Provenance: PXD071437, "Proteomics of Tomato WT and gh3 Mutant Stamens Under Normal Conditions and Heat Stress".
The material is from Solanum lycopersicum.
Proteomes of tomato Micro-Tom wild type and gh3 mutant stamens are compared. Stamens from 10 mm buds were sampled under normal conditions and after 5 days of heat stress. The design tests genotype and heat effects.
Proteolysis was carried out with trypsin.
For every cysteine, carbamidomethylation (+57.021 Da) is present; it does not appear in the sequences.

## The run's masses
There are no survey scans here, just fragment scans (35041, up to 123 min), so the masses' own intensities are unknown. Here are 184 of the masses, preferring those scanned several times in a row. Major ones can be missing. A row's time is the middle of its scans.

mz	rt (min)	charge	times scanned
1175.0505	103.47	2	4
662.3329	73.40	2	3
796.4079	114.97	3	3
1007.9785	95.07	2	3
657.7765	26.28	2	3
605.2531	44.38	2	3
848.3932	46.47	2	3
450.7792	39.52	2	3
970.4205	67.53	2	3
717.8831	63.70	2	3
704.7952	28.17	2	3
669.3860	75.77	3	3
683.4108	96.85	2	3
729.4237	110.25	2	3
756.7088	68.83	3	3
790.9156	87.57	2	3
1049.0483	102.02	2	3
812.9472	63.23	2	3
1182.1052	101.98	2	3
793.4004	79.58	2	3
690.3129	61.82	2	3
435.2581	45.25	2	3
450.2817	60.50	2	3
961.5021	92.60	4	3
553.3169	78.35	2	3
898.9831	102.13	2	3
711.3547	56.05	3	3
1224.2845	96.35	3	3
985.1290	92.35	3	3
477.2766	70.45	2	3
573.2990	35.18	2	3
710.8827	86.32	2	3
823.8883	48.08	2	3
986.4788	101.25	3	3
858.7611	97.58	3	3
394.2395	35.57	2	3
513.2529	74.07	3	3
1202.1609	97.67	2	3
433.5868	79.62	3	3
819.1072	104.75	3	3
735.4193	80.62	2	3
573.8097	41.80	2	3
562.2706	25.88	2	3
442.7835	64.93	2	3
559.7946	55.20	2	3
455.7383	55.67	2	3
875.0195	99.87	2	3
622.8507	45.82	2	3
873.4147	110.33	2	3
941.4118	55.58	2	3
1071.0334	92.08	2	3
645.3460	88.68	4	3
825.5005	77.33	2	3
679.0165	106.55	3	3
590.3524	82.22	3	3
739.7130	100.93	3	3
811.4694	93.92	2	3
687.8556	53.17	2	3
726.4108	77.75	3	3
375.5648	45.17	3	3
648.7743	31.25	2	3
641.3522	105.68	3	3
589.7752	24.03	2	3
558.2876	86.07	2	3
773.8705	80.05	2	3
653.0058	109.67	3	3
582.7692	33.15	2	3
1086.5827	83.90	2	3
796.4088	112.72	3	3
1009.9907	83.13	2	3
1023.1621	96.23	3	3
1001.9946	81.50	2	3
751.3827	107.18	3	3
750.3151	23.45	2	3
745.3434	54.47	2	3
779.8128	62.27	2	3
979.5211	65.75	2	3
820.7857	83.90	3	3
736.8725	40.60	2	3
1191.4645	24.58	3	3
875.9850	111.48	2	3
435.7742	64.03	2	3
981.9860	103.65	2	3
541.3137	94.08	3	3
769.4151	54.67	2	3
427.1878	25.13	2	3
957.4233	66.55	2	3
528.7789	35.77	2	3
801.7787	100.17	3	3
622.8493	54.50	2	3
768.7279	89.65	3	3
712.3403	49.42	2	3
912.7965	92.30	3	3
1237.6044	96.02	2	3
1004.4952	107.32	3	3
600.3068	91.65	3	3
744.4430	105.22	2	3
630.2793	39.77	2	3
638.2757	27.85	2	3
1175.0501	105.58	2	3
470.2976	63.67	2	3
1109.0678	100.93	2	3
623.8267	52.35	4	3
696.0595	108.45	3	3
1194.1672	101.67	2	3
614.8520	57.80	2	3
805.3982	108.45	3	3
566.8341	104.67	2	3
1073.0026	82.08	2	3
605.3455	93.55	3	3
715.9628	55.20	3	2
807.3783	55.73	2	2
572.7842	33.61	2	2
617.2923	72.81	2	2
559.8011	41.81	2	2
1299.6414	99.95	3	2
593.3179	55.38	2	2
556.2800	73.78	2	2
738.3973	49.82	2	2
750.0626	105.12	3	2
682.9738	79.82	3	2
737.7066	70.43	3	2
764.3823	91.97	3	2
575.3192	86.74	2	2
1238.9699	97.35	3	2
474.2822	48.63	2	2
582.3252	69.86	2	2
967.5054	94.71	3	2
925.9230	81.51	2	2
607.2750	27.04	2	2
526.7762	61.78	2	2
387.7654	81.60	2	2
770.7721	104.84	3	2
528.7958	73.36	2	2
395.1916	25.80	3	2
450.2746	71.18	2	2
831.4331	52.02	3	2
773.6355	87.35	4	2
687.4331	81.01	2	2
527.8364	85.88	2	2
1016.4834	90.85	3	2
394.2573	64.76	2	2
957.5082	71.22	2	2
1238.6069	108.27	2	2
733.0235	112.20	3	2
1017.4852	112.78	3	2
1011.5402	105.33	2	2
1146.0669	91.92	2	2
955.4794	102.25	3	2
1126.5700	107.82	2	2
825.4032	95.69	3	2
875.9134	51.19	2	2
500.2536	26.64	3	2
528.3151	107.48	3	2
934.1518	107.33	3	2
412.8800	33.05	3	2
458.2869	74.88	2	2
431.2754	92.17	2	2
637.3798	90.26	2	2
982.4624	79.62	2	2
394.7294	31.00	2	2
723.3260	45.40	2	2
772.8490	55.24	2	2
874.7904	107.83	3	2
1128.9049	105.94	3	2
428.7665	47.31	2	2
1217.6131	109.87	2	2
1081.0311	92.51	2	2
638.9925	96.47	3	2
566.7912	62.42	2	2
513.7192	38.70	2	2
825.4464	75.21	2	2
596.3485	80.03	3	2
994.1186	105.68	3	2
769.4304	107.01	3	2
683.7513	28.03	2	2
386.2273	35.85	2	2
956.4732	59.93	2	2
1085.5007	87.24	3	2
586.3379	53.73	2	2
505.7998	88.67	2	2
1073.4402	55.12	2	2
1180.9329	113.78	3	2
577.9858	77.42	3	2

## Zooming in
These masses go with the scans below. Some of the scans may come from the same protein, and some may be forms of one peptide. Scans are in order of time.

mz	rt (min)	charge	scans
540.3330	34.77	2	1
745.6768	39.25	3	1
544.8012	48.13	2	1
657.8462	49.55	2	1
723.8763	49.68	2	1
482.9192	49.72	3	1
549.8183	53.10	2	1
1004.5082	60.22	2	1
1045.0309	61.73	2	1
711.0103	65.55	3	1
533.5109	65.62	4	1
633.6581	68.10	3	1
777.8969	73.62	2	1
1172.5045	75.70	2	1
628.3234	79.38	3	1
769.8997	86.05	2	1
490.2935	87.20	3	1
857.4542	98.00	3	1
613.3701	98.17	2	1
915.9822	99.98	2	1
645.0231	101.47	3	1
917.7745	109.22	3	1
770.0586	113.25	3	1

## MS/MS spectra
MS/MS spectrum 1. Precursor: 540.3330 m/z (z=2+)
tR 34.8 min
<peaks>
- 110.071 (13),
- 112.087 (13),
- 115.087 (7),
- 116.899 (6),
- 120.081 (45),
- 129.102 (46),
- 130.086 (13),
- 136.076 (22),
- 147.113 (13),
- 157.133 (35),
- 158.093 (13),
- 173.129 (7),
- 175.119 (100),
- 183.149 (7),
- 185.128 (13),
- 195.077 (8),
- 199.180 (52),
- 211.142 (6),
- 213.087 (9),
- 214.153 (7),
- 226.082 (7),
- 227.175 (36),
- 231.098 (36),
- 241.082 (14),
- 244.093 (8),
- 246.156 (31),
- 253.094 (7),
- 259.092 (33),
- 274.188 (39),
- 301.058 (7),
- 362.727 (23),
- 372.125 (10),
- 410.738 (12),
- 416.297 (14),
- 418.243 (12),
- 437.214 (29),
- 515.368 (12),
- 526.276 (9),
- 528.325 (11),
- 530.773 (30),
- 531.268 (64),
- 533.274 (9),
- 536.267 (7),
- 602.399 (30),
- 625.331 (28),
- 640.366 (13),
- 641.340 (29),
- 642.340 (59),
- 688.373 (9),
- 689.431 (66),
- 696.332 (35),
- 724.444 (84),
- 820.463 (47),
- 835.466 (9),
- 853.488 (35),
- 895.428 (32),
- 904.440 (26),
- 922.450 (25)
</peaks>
Shortlist:
- ILEPVQRPK [0.65]
Peak assignments: {"immonium R-17": 112.087, "y1-18": 129.102, "y1-17": 130.086, "y1": 147.113, "a2": 199.180, "b2": 227.175, "y6^2+": 362.727, "y7-18^2+": 418.243, "y4": 528.325, "y6": 724.444, "y7": 853.488}

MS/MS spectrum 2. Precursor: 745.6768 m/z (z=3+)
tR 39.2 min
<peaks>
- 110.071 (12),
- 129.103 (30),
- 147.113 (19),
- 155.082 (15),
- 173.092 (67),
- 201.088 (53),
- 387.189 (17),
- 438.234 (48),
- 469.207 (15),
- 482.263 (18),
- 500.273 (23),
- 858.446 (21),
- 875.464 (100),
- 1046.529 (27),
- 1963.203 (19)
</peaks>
Shortlist:
- AESGKEEGSGEQGNPQENFIK [0.60]
Peak assignments: {"y1-18": 129.103, "y1": 147.113, "a2": 173.092, "b2": 201.088, "internal KEE": 387.189, "y7^2+": 438.234, "internal NPQE": 469.207, "y7-17": 858.446, "y7": 875.464, "y9": 1046.529}

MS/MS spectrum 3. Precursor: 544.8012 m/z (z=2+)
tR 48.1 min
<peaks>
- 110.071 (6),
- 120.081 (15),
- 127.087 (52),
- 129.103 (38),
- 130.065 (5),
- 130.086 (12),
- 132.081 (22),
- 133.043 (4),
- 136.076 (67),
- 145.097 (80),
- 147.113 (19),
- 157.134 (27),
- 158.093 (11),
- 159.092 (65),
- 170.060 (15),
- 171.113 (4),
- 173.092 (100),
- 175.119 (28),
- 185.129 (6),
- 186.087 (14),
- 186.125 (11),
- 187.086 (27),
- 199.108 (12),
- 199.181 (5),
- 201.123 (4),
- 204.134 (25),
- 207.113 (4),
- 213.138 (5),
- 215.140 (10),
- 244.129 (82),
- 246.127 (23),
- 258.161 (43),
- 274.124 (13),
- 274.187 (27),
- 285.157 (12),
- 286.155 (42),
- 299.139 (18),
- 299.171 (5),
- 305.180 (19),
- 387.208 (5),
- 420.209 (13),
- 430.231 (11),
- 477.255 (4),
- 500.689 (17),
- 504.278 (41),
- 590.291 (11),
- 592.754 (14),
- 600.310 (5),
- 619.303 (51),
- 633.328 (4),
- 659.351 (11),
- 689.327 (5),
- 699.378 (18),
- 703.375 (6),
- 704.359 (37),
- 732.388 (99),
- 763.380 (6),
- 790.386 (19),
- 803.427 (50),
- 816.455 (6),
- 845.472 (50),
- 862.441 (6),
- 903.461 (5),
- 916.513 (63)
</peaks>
Shortlist:
- TAAIIDTEVR [0.99]
Peak assignments: {"a2": 145.097, "internal AI-28": 157.134, "y1-17": 158.093, "b2": 173.092, "y1": 175.119, "internal AI": 185.129, "b3": 244.129, "y2": 274.187, "y4": 504.278, "y5": 619.303, "y6": 732.388, "y7": 845.472, "y8": 916.513}

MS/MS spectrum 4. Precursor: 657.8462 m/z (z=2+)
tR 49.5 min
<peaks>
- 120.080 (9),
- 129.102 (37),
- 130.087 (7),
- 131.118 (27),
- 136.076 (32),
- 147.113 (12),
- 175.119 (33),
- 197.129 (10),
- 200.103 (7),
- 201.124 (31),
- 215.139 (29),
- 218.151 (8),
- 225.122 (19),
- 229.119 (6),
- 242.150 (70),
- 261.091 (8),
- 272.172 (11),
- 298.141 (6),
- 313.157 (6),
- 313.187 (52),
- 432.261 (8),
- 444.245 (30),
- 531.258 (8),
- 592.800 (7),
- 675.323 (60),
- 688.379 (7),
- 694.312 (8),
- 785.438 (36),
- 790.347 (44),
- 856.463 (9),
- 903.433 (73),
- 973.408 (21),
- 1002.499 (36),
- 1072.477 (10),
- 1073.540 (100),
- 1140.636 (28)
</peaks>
Shortlist:
- IQAVIDSGVCPR [0.99]
Peak assignments: {"y1": 175.119, "internal QA": 200.103, "internal ID-28": 201.124, "b2-17": 225.122, "internal ID": 229.119, "b2": 242.150, "y2": 272.172, "b3": 313.187, "y6": 675.323, "y7": 790.347, "y8": 903.433, "y9": 1002.499, "y10": 1073.540}

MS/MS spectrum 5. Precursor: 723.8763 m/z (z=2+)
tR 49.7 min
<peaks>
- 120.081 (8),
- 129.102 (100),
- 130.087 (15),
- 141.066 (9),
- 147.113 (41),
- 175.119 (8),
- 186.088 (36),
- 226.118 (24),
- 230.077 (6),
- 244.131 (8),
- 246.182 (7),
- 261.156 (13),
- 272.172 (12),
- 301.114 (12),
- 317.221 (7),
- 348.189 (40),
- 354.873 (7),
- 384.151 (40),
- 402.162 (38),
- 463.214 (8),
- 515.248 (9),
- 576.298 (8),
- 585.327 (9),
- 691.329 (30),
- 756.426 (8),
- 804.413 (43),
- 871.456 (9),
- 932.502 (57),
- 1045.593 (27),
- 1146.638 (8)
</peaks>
Shortlist:
- ANDTIKLDLDSNK [0.99]
Peak assignments: {"y1-18": 129.102, "y1-17": 130.087, "y1": 147.113, "b2": 186.088, "internal ND": 230.077, "y2-17": 244.131, "y2": 261.156, "b3": 301.114, "y3": 348.189, "b4-18": 384.151, "b4": 402.162, "y4": 463.214, "b5": 515.248, "y5": 576.298, "y6": 691.329, "b7": 756.426, "y7": 804.413, "b8": 871.456, "y8": 932.502, "y9": 1045.593, "y10": 1146.638}

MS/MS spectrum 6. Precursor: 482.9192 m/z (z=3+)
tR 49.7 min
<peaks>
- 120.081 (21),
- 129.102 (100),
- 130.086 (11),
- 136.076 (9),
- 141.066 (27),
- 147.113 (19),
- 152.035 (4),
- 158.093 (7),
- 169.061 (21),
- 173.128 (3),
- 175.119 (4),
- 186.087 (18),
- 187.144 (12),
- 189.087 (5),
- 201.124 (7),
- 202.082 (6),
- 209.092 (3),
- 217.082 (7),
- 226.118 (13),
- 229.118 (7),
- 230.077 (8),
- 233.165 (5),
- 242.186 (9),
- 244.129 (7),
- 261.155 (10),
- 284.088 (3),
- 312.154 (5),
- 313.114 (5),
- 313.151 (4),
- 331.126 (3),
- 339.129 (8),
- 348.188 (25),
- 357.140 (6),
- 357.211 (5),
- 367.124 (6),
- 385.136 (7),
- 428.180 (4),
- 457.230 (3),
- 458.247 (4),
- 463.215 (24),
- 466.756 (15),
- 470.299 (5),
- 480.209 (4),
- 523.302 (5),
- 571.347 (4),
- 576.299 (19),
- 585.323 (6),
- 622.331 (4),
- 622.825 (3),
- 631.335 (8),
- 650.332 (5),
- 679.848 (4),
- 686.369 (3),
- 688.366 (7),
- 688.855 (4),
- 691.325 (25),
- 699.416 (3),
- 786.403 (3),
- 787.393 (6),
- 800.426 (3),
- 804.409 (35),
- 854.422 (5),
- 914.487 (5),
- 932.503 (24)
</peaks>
Same neutral mass as scan 5, in a different charge state and at about the same time. Shared peaks include that scan's y1, y2, y3, y4, y5, y6, y7 and y8.
Shortlist:
- ANDTIKLDLDSNK [0.99]
Peak assignments: {"y1-18": 129.102, "y1-17": 130.086, "y1": 147.113, "a2": 158.093, "b2-17": 169.061, "b2": 186.087, "internal DT-28": 189.087, "internal LD-28": 201.124, "internal SN": 202.082, "internal DT": 217.082, "internal LD": 229.118, "internal ND": 230.077, "internal IK": 242.186, "y2-17": 244.129, "y2": 261.155, "b3-17": 284.088, "internal NDT-18": 313.114, "internal NDT": 331.126, "y3": 348.188, "internal KLD": 357.211, "b4-17": 385.136, "internal LDLD": 457.230, "y8-17^2+": 458.247, "y4": 463.215, "y8^2+": 466.756, "internal IKLD": 470.299, "y9^2+": 523.302, "y5": 576.299, "y11-18^2+": 622.331, "y11-17^2+": 622.825, "y11^2+": 631.335, "y12-17^2+": 679.848, "y6": 691.325, "y7-18": 786.403, "y7": 804.409, "b8-17": 854.422, "y8-18": 914.487, "y8": 932.503}

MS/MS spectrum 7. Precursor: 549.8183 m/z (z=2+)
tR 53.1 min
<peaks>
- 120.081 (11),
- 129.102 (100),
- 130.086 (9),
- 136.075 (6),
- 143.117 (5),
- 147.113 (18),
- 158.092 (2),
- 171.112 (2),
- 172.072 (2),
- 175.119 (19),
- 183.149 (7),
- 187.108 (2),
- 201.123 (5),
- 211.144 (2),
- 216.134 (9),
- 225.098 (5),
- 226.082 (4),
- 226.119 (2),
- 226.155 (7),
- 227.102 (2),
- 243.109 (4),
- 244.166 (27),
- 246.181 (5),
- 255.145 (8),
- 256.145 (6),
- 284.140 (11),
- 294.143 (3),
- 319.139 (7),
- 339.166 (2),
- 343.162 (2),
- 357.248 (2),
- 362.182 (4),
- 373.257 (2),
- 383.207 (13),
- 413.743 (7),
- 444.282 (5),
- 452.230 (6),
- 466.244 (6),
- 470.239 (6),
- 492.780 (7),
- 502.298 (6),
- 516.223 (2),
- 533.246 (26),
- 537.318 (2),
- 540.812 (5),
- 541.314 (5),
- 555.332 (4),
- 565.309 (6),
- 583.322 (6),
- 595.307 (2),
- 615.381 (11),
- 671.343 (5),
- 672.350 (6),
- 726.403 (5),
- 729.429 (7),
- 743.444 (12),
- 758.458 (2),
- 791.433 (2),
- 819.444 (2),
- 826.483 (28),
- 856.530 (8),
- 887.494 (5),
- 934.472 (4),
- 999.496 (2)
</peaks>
Shortlist:
- GSKPWVSLPK [0.99]
Peak assignments: {"y1-18": 129.102, "y1-17": 130.086, "y1": 147.113, "y2-18": 226.155, "y2": 244.166, "b3-18": 255.145, "y3": 357.248, "internal PWV": 383.207, "y7^2+": 413.743, "y4": 444.282, "internal PWVS": 470.239, "prec-18^2+": 540.812, "prec-18^2+ isotope": 541.314, "internal PWVSL": 583.322, "y6": 729.429, "y7": 826.483}

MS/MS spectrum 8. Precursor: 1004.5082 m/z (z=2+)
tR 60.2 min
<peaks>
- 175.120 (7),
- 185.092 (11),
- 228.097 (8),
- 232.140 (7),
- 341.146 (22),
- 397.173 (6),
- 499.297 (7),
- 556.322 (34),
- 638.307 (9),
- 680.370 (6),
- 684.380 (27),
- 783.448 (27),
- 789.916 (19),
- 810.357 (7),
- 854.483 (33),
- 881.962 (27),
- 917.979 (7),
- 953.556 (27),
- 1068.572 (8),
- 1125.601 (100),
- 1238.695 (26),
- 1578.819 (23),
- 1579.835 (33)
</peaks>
Shortlist:
- SSAPSPDQIGDVAVQGPVAGR [0.99]
Peak assignments: {"y1": 175.120, "internal PS": 185.092, "b3-18": 228.097, "y2": 232.140, "internal PDQ": 341.146, "internal PSPD": 397.173, "y5": 499.297, "y6": 556.322, "y7": 684.380, "y8": 783.448, "y16^2+": 789.916, "y9": 854.483, "y18^2+": 881.962, "y10": 953.556, "y11": 1068.572, "y12": 1125.601, "y13": 1238.695, "y16": 1578.819, "y16 isotope": 1579.835}

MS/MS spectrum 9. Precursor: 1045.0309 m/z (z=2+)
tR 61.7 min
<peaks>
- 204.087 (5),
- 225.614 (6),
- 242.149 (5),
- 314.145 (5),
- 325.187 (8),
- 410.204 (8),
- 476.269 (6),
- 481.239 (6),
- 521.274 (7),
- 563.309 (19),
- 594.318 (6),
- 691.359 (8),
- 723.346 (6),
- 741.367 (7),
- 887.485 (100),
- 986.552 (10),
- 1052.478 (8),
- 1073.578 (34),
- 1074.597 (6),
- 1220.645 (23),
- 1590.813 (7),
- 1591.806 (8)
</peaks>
Shortlist:
- EGLQANQQFSVPVQSTVEK [0.99]
Peak assignments: {"internal LQ": 242.149, "internal QAN": 314.145, "internal PVQ": 325.187, "b4-18": 410.204, "y4": 476.269, "b5-18": 481.239, "y5": 563.309, "y6": 691.359, "b7-18": 723.346, "b7": 741.367, "y8": 887.485, "y9": 986.552, "y10": 1073.578, "y11": 1220.645, "y14": 1590.813, "y14 isotope": 1591.806}

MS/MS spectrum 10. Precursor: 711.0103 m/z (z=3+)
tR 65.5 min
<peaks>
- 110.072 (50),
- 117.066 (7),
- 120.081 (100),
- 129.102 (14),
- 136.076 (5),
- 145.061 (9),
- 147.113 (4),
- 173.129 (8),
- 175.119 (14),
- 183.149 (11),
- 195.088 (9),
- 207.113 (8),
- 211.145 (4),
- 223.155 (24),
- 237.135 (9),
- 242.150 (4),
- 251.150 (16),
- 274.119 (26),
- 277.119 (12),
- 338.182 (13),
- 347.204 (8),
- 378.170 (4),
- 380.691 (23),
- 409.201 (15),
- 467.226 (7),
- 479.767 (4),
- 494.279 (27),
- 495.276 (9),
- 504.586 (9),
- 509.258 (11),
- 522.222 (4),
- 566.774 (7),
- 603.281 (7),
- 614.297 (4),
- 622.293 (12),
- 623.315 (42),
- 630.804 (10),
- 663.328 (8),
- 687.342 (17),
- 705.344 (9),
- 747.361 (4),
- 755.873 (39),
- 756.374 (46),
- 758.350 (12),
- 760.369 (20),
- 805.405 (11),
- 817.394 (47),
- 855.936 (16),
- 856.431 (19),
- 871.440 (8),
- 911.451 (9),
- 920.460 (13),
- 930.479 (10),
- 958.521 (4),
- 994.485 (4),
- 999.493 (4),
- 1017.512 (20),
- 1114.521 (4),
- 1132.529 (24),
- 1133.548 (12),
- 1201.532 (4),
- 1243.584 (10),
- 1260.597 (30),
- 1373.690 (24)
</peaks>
Shortlist:
- GSFETVHIQDSLGHEFATR [0.99]
Peak assignments: {"immonium H": 110.072, "a2": 117.066, "immonium F": 120.081, "b2": 145.061, "y1": 175.119, "internal GH": 195.088, "internal HI-28": 223.155, "internal VH": 237.135, "internal IQ": 242.150, "internal HI": 251.150, "b3-18": 274.119, "internal FE": 277.119, "internal TVH": 338.182, "y3": 347.204, "y6^2+": 380.691, "y7^2+": 409.201, "internal ETVH": 467.226, "y4": 494.279, "y9^2+": 509.258, "b5": 522.222, "y10^2+": 566.774, "b6-18": 603.281, "y11-17^2+": 622.293, "y5": 623.315, "y11^2+": 630.804, "y12^2+": 687.342, "prec-17^3+": 705.344, "y13-17^2+": 747.361, "y13^2+": 755.873, "y13^2+ isotope": 756.374, "b7": 758.350, "y6": 760.369, "y14^2+": 805.405, "y7": 817.394, "y15^2+": 855.936, "y15^2+ isotope": 856.431, "b8": 871.440, "y16-18^2+": 911.451, "y16^2+": 920.460, "y8": 930.479, "b9": 999.493, "y9": 1017.512, "b10": 1114.521, "y10": 1132.529, "b11": 1201.532, "y11-17": 1243.584, "y11": 1260.597, "y12": 1373.690}

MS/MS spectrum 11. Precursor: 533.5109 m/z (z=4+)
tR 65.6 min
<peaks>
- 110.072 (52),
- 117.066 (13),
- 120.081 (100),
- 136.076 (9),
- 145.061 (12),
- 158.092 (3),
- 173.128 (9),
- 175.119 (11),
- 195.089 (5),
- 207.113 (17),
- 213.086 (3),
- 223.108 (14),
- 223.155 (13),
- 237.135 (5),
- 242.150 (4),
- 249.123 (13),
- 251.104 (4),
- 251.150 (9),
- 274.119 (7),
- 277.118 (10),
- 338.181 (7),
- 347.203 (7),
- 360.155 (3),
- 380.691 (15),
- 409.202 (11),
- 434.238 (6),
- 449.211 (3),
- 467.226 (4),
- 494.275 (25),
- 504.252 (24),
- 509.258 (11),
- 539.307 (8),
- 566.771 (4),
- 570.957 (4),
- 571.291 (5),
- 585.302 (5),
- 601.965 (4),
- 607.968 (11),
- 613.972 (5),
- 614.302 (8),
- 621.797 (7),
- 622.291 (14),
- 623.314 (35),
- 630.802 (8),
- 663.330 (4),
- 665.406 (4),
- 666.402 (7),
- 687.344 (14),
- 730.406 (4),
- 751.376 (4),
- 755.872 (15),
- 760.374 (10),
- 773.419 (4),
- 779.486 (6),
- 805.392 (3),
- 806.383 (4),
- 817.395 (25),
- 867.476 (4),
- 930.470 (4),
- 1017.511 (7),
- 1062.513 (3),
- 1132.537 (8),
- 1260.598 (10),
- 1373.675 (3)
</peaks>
Same neutral mass as scan 10, in a different charge state and at about the same time. Shared peaks include that scan's y9^2+, y10, y10^2+, y11, y11^2+, y12, y12^2+ and y13^2+.
Shortlist:
- GSFETVHIQDSLGHEFATR [0.99]
Peak assignments: {"immonium H": 110.072, "a2": 117.066, "immonium F": 120.081, "b2": 145.061, "y1-17": 158.092, "y1": 175.119, "internal GH": 195.089, "internal HI-28": 223.155, "internal VH": 237.135, "internal IQ": 242.150, "internal FE-28": 249.123, "internal HI": 251.150, "b3-18": 274.119, "internal FE": 277.118, "internal TVH": 338.181, "y3": 347.203, "y6^2+": 380.691, "y7^2+": 409.202, "internal ETVH": 467.226, "y4": 494.275, "y13^3+": 504.252, "y9^2+": 509.258, "y10^2+": 566.771, "y15^3+": 570.957, "y15^3+ isotope": 571.291, "y16^3+": 613.972, "y16^3+ isotope": 614.302, "y11-18^2+": 621.797, "y11-17^2+": 622.291, "y5": 623.314, "y11^2+": 630.802, "y12^2+": 687.344, "y13^2+": 755.872, "y6": 760.374, "y7": 817.395, "y8": 930.470, "y9": 1017.511, "y10": 1132.537, "y11": 1260.598, "y12": 1373.675}

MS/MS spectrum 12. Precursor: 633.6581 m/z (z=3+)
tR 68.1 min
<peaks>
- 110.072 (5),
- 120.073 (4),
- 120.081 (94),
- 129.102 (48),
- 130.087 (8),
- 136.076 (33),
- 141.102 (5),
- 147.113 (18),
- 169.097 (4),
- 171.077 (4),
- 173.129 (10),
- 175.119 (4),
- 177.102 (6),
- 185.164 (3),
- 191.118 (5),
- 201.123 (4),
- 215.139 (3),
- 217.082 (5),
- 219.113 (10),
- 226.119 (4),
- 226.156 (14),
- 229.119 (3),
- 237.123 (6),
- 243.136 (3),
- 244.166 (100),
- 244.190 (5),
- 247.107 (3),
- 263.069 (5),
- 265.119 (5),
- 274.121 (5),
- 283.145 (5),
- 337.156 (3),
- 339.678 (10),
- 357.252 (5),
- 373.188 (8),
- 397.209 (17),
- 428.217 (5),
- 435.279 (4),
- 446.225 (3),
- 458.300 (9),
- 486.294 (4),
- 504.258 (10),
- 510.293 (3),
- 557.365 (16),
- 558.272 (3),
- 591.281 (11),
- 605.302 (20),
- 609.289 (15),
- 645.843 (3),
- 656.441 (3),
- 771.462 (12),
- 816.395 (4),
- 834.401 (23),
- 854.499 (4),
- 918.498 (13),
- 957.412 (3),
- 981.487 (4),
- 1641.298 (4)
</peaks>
Shortlist:
- TDKTYPAGFM(+15.99)DVVTIPK [0.99]
Peak assignments: {"immonium F": 120.081, "y1-18": 129.102, "y1-17": 130.087, "immonium Y": 136.076, "internal PA-28": 141.102, "y1": 147.113, "internal PA": 169.097, "internal VT-28": 173.129, "internal VT": 201.123, "internal TI": 215.139, "b2": 217.082, "internal PAG": 226.119, "y2-18": 226.156, "internal TY-28": 237.123, "y2": 244.166, "internal TY-18": 247.107, "internal M(+15.99)D": 263.069, "internal TY": 265.119, "y3": 357.252, "internal PAGF": 373.188, "b4-18": 428.217, "b4": 446.225, "y4": 458.300, "y5": 557.365, "b5-18": 591.281, "b5": 609.289, "y12^2+": 645.843, "y6": 656.441, "y7": 771.462, "b8-18": 816.395, "b8": 834.401, "y8-64": 854.499, "y8": 918.498}

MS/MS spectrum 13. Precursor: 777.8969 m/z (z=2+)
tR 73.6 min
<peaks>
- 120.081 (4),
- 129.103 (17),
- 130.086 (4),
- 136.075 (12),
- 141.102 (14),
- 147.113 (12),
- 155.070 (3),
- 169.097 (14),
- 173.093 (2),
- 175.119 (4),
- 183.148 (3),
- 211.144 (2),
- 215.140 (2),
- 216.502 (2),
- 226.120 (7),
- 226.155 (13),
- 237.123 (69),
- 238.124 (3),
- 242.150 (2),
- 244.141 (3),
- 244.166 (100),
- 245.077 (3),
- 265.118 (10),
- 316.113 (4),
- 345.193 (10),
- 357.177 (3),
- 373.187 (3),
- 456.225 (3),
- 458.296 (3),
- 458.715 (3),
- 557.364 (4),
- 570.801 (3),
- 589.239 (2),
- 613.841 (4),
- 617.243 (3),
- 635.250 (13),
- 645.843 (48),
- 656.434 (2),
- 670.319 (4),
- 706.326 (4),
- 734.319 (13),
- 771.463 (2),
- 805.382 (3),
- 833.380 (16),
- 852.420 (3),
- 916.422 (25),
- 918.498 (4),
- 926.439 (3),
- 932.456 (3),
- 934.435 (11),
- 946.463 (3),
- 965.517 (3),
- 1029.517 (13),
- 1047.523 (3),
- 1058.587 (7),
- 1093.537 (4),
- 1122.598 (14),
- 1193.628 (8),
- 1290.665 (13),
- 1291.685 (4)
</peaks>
Against scan 12, this peptide measures about 344.17 Da lighter. Shared peaks include scan 12's y1, y2, y4, y5, y6, y7, y8 and y12^2+. Moved by the same mass: scan 12's b5 to 265.118 (b2 here).
Shortlist:
- TYPAGFM(+15.99)DVVTIPK [0.99]
Peak assignments: {"immonium F": 120.081, "y1-18": 129.103, "y1-17": 130.086, "immonium Y": 136.075, "internal PA-28": 141.102, "y1": 147.113, "internal PA": 169.097, "internal IP-28": 183.148, "internal IP": 211.144, "internal TI": 215.140, "internal PAG": 226.120, "y2-18": 226.155, "a2": 237.123, "y2": 244.166, "b2": 265.118, "internal PAGF": 373.187, "y4": 458.296, "y5": 557.364, "y12-64^2+": 613.841, "internal PAGFM(+15.99)D": 635.250, "y12^2+": 645.843, "y6": 656.434, "y7": 771.463, "y8": 918.498, "b9-64": 934.435, "y10-64": 1058.587, "y10": 1122.598, "y11": 1193.628, "y12": 1290.665}

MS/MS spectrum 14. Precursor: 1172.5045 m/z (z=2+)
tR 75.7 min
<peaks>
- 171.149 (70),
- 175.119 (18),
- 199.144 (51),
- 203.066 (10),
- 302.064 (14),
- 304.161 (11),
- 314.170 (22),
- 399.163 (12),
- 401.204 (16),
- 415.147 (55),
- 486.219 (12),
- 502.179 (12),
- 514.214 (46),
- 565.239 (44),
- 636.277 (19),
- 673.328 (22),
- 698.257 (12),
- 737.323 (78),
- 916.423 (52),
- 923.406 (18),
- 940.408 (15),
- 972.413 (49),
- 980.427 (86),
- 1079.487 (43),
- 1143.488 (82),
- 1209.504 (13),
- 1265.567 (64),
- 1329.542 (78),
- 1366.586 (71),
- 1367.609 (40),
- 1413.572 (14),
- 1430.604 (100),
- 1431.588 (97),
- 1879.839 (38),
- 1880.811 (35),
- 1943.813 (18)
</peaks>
Shortlist: none found

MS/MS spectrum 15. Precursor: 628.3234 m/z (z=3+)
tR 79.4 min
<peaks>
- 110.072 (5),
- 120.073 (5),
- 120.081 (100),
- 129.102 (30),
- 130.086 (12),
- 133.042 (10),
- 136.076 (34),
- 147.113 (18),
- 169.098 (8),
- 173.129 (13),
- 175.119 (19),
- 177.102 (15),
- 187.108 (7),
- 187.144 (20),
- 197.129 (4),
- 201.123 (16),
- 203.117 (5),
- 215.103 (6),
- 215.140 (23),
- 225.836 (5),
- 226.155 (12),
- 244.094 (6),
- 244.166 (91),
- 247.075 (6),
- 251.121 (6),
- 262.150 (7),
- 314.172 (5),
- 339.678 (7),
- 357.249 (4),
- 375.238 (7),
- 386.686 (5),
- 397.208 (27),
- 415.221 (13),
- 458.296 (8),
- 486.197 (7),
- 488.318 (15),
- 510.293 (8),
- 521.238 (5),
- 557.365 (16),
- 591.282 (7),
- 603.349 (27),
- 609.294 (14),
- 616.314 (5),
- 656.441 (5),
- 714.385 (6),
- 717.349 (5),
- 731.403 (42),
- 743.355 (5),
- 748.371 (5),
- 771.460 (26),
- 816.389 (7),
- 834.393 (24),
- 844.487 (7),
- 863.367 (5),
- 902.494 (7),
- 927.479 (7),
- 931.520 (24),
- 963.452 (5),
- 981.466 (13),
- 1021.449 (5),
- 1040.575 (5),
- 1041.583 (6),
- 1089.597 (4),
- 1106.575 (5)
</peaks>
Against scan 12, the neutral mass is about 16.00 Da lighter. Recurring here: that scan's b8, y1, y2, y3, y4, y5, y6 and y7. Moved by the same mass: that scan's y8 to 902.494.
Shortlist:
- TDKTYPAGFMDVVTIPK [0.99]
Peak assignments: {"immonium F": 120.081, "y1-18": 129.102, "y1-17": 130.086, "immonium Y": 136.076, "y1": 147.113, "internal PA": 169.098, "internal VT-28": 173.129, "internal TI-28": 187.144, "internal TI-18": 197.129, "internal VT": 201.123, "b4-17^2+": 215.103, "internal TI": 215.140, "y2-18": 226.155, "y2": 244.166, "internal MD": 247.075, "internal DVV": 314.172, "y3": 357.249, "internal DVVT": 415.221, "y4": 458.296, "y5": 557.365, "b5-18": 591.282, "b5": 609.294, "y6": 656.441, "y7": 771.460, "b8-18": 816.389, "b8": 834.393, "y8": 902.494, "b9-18": 963.452, "b9": 981.466, "y10": 1106.575}

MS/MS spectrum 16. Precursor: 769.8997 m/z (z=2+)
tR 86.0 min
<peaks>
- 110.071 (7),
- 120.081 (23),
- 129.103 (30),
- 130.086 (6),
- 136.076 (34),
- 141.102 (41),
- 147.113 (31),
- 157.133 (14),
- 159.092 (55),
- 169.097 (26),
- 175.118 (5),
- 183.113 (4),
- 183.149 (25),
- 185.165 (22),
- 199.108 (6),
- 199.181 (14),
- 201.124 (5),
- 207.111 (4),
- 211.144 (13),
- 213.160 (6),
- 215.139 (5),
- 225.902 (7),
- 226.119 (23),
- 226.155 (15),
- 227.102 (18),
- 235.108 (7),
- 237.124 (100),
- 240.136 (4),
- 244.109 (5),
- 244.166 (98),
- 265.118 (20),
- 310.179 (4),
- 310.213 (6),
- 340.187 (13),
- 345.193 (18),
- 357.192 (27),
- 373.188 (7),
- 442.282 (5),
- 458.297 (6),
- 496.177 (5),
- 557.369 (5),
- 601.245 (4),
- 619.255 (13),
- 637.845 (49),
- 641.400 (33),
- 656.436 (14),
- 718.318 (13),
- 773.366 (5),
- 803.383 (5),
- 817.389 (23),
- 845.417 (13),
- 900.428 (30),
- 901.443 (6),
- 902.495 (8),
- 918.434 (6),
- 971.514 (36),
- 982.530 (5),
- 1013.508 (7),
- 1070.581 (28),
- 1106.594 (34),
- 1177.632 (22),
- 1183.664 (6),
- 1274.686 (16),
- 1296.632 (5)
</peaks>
Compared with scan 13, this peptide measures about 15.99 Da lighter. The peaks in common include that scan's b2, y1, y2, y4, y5 and y6. Moved by the same mass, divided by the ion's charge: that scan's y8 to 902.495, y10 to 1106.594, y11 to 1177.632, y12 to 1274.686, y12^2+ to 637.845.
Shortlist:
- TYPAGFMDVVTIPK [0.99]
Peak assignments: {"immonium F": 120.081, "y1-18": 129.103, "y1-17": 130.086, "immonium Y": 136.076, "internal PA-28": 141.102, "y1": 147.113, "internal PA": 169.097, "internal VT-18": 183.113, "internal IP-28": 183.149, "internal VT": 201.124, "internal IP": 211.144, "internal TI": 215.139, "internal PAG": 226.119, "y2-18": 226.155, "a2": 237.124, "y2": 244.166, "b2": 265.118, "internal PAGF": 373.188, "y4": 458.297, "y5": 557.369, "internal PAGFMD": 619.255, "y12^2+": 637.845, "y6": 656.436, "y8": 902.495, "y10": 1106.594, "y11": 1177.632, "y12": 1274.686}
Likely co-fragmented peptide: LGWLVTNDPNGILK/2 at m/z 770.43, with b3 357.192, y6 641.400, y9 971.514, y10 1070.581, y11 1183.664

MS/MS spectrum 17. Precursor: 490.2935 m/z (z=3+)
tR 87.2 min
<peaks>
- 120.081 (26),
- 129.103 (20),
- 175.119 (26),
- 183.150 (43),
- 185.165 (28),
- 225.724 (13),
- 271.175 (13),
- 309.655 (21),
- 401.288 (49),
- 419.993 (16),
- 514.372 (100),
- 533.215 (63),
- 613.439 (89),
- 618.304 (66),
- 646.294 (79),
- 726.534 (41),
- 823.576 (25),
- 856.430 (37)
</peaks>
Shortlist:
- SRECLPLVIILR [0.99]
Peak assignments: {"y1": 175.119, "y2-17": 271.175, "y3": 401.288, "y4": 514.372, "b4": 533.215, "y5": 613.439, "a5": 618.304, "b5": 646.294, "y6": 726.534, "y7": 823.576, "b7": 856.430}

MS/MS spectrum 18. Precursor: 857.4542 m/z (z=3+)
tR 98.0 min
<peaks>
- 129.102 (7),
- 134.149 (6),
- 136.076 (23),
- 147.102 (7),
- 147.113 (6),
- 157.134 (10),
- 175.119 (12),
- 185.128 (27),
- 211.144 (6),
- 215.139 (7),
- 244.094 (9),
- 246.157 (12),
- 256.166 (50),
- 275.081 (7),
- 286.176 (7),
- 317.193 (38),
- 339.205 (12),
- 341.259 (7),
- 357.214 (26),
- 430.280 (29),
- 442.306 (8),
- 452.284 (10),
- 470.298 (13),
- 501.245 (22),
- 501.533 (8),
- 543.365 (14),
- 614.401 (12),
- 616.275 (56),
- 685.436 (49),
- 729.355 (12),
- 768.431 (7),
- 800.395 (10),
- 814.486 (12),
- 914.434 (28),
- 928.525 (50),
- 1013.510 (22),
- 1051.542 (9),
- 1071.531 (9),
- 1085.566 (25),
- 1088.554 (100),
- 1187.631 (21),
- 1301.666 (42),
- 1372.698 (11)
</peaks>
Shortlist:
- LAALTPGFAGADIANVCNEAALIAAR [0.98]
Peak assignments: {"a2": 157.134, "y1": 175.119, "b2": 185.128, "internal LT": 215.139, "internal NE": 244.094, "y2": 246.157, "b3": 256.166, "internal CN": 275.081, "internal ALT": 286.176, "y3": 317.193, "internal AALT": 357.214, "y4": 430.280, "a5": 442.306, "b5-18": 452.284, "b5": 470.298, "internal PGFAGA": 501.245, "y5": 543.365, "y6": 614.401, "y7": 685.436, "y8": 814.486, "y9": 928.525, "y10-17": 1071.531, "b12": 1085.566, "y10": 1088.554, "y11": 1187.631, "y12": 1301.666, "y13": 1372.698}

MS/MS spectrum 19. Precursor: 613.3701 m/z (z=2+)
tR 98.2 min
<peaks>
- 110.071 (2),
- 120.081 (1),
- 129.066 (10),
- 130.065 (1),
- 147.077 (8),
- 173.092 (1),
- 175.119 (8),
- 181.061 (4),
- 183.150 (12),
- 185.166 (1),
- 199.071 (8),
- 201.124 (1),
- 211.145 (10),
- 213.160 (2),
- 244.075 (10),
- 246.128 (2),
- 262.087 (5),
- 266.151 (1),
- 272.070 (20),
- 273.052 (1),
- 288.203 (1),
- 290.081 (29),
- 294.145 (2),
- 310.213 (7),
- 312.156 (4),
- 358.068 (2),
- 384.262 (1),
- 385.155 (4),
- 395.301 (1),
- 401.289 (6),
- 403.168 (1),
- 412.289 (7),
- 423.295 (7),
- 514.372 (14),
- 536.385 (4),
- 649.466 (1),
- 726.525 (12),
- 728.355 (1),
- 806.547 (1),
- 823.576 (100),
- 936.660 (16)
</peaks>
Against scan 17, the neutral mass is about 243.13 Da lighter. Shared peaks include that scan's y1, y3, y4, y6 and y7. Moved by the same mass: scan 17's b4 to 290.081 (b2 here), b5 to 403.168 (b3 here).
Shortlist:
- ECLPLVIILR [0.99]
Peak assignments: {"y1": 175.119, "internal LP-28": 183.150, "internal LV-28": 185.166, "internal LP": 211.145, "internal LV": 213.160, "a2": 262.087, "b2-18": 272.070, "y2": 288.203, "b2": 290.081, "internal PLV": 310.213, "y3-17": 384.262, "b3-18": 385.155, "y3": 401.289, "b3": 403.168, "y7^2+": 412.289, "internal LPLV": 423.295, "y4": 514.372, "internal PLVII": 536.385, "internal PLVIIL": 649.466, "y6": 726.525, "y7-17": 806.547, "y7": 823.576, "y8": 936.660}

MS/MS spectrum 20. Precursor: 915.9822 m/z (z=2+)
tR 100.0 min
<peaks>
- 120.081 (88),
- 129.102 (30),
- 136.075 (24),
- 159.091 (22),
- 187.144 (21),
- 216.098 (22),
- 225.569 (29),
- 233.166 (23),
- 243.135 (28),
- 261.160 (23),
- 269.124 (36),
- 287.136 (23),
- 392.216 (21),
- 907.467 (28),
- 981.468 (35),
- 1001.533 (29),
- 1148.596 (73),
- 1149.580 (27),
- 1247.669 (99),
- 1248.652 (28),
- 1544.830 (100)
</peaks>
Shortlist:
- QSAPSIVFIDEIDAIGR [0.90]
Peak assignments: {"immonium F": 120.081, "b2": 216.098, "internal FI-28": 233.166, "internal EI": 243.135, "internal FI": 261.160, "b3-18": 269.124, "b3": 287.136, "prec-17^2+": 907.467, "y9": 1001.533, "y10": 1148.596, "y11": 1247.669, "y14": 1544.830}

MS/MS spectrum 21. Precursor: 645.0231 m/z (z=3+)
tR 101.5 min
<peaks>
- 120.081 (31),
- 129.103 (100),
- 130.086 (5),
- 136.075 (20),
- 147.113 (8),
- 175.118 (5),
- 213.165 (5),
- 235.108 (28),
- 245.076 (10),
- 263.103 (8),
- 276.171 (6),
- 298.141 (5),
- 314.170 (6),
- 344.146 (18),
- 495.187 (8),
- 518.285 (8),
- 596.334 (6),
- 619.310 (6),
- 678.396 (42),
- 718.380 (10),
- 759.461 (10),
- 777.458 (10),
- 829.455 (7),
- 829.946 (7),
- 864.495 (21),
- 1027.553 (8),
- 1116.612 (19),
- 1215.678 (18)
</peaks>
Shortlist:
- FKEDVVVEDILKELEK [0.99]
Peak assignments: {"immonium F": 120.081, "y1-18": 129.103, "y1-17": 130.086, "y1": 147.113, "b2": 276.171, "internal DVV": 314.170, "internal EDV": 344.146, "y4": 518.285, "b5": 619.310, "b6": 718.380, "y6": 759.461, "b14^2+": 829.455, "y9": 1116.612, "y10": 1215.678}

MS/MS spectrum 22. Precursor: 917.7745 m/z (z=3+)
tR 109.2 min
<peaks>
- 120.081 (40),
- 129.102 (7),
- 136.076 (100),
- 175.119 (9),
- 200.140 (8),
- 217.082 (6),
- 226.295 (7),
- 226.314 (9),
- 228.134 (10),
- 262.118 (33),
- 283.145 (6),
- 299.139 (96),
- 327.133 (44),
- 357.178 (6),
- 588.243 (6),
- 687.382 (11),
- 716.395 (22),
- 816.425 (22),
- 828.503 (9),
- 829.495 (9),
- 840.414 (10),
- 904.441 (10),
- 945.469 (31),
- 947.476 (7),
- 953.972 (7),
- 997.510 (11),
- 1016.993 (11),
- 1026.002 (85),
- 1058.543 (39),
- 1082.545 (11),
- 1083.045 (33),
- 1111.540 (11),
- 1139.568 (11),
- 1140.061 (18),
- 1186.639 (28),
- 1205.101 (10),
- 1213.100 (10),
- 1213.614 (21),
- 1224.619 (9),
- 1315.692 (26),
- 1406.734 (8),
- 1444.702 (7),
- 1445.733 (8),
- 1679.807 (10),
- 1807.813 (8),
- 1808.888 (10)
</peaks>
Shortlist:
- YYFNIGSVESFEEKLEEAQEALR [0.99]
Peak assignments: {"immonium F": 120.081, "immonium Y": 136.076, "y1": 175.119, "internal NI-28": 200.140, "internal ES": 217.082, "internal NI": 228.134, "internal FN": 262.118, "a2": 299.139, "b2": 327.133, "b4": 588.243, "y6": 687.382, "y7": 816.425, "y15^2+": 904.441, "y8": 945.469, "y16^2+": 953.972, "y18-18^2+": 1016.993, "y18^2+": 1026.002, "y9": 1058.543, "y19^2+": 1082.545, "y20^2+": 1139.568, "y20^2+ isotope": 1140.061, "y10": 1186.639, "y21^2+": 1213.100, "y11": 1315.692, "y12": 1444.702}

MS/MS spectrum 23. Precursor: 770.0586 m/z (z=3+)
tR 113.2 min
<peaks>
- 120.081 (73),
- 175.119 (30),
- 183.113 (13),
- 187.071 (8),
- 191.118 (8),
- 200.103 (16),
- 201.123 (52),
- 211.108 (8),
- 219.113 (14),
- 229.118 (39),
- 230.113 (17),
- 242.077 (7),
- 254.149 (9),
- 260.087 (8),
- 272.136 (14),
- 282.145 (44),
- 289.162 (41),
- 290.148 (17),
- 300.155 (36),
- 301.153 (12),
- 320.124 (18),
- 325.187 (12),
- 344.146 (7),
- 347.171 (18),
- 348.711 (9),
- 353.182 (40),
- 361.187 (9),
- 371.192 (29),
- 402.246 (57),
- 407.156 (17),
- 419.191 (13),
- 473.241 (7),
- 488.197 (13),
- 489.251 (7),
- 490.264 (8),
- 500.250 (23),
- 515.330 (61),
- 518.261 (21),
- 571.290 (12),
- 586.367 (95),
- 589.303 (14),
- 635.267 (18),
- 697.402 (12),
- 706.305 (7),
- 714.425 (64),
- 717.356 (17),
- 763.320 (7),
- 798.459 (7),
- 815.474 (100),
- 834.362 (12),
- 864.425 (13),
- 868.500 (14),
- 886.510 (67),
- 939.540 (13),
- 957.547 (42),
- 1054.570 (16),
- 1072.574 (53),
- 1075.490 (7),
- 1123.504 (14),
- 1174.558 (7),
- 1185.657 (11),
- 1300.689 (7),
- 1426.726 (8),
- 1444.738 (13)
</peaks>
Shortlist: unassigned

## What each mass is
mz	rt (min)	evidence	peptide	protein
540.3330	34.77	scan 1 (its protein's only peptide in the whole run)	ILEPVQRPK (uncertain)	RRM domain-containing protein (A0A3Q7H017), if the peptide is right (rests on one peptide)
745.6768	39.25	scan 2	AESGKEEGSGEQGNPQENFIK (uncertain)	WRKY domain-containing protein (A0A3Q7I011), if the peptide is right
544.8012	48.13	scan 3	TAAIIDTEVR	WRKY domain-containing protein (A0A3Q7I011)
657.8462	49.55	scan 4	IQAVIDSGVCPR	Importin subunit alpha (A0A3Q7IHL0)
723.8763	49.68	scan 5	ANDTIKLDLDSNK	40S ribosomal protein S4 (A0A3Q7F1W7)
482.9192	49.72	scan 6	ANDTIKLDLDSNK	40S ribosomal protein S4 (A0A3Q7F1W7)
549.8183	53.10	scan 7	GSKPWVSLPK	40S ribosomal protein S4 (A0A3Q7F1W7)
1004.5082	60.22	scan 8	SSAPSPDQIGDVAVQGPVAGR	WRKY domain-containing protein (A0A3Q7I011)
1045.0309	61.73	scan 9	EGLQANQQFSVPVQSTVEK	Importin subunit alpha (A0A3Q7IHL0)
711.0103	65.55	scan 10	GSFETVHIQDSLGHEFATR	40S ribosomal protein S4 (A0A3Q7F1W7)
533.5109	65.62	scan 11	GSFETVHIQDSLGHEFATR	40S ribosomal protein S4 (A0A3Q7F1W7)
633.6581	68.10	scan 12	TDKTYPAGFM(+15.99)DVVTIPK	40S ribosomal protein S4 (A0A3Q7F1W7)
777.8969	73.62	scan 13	TYPAGFM(+15.99)DVVTIPK	40S ribosomal protein S4 (A0A3Q7F1W7)
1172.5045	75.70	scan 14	unknown	-
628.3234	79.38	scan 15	TDKTYPAGFMDVVTIPK	40S ribosomal protein S4 (A0A3Q7F1W7)
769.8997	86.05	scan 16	TYPAGFMDVVTIPK	40S ribosomal protein S4 (A0A3Q7F1W7)
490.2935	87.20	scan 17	SRECLPLVIILR	40S ribosomal protein S4 (A0A3Q7F1W7)
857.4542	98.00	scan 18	LAALTPGFAGADIANVCNEAALIAAR	WRKY domain-containing protein (A0A3Q7I011)
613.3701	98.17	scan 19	ECLPLVIILR	40S ribosomal protein S4 (A0A3Q7F1W7)
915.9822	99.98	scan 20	QSAPSIVFIDEIDAIGR	a variant or close relative of WRKY domain-containing protein (A0A3Q7I011)
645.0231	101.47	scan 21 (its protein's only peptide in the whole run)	FKEDVVVEDILKELEK	Stress-response A/B barrel domain-containing protein (A0A3Q7JP52) (rests on one peptide)
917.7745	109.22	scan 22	YYFNIGSVESFEEKLEEAQEALR	WRKY domain-containing protein (A0A3Q7I011)
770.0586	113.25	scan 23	unknown	-

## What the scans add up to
- Scans 3, 8, 18, 20 and 22: 5 peptides of WRKY domain-containing protein (A0A3Q7I011) or of its close relatives. Scan 2 may belong here too.
- Scans 4 and 9: 2 peptides of Importin subunit alpha (LOC101261940, A0A3Q7IHL0). These scans cover residues 51-69 and 277-288 of its 529 residues.
- Scans 5, 6, 7, 10, 11, 12, 13, 15, 16, 17 and 19: 7 peptides of 40S ribosomal protein S4 (A0A3Q7F1W7). These scans cover residues 38-49, 78-94, 156-168, 203-221 and 1167-1176 of its 1200 residues.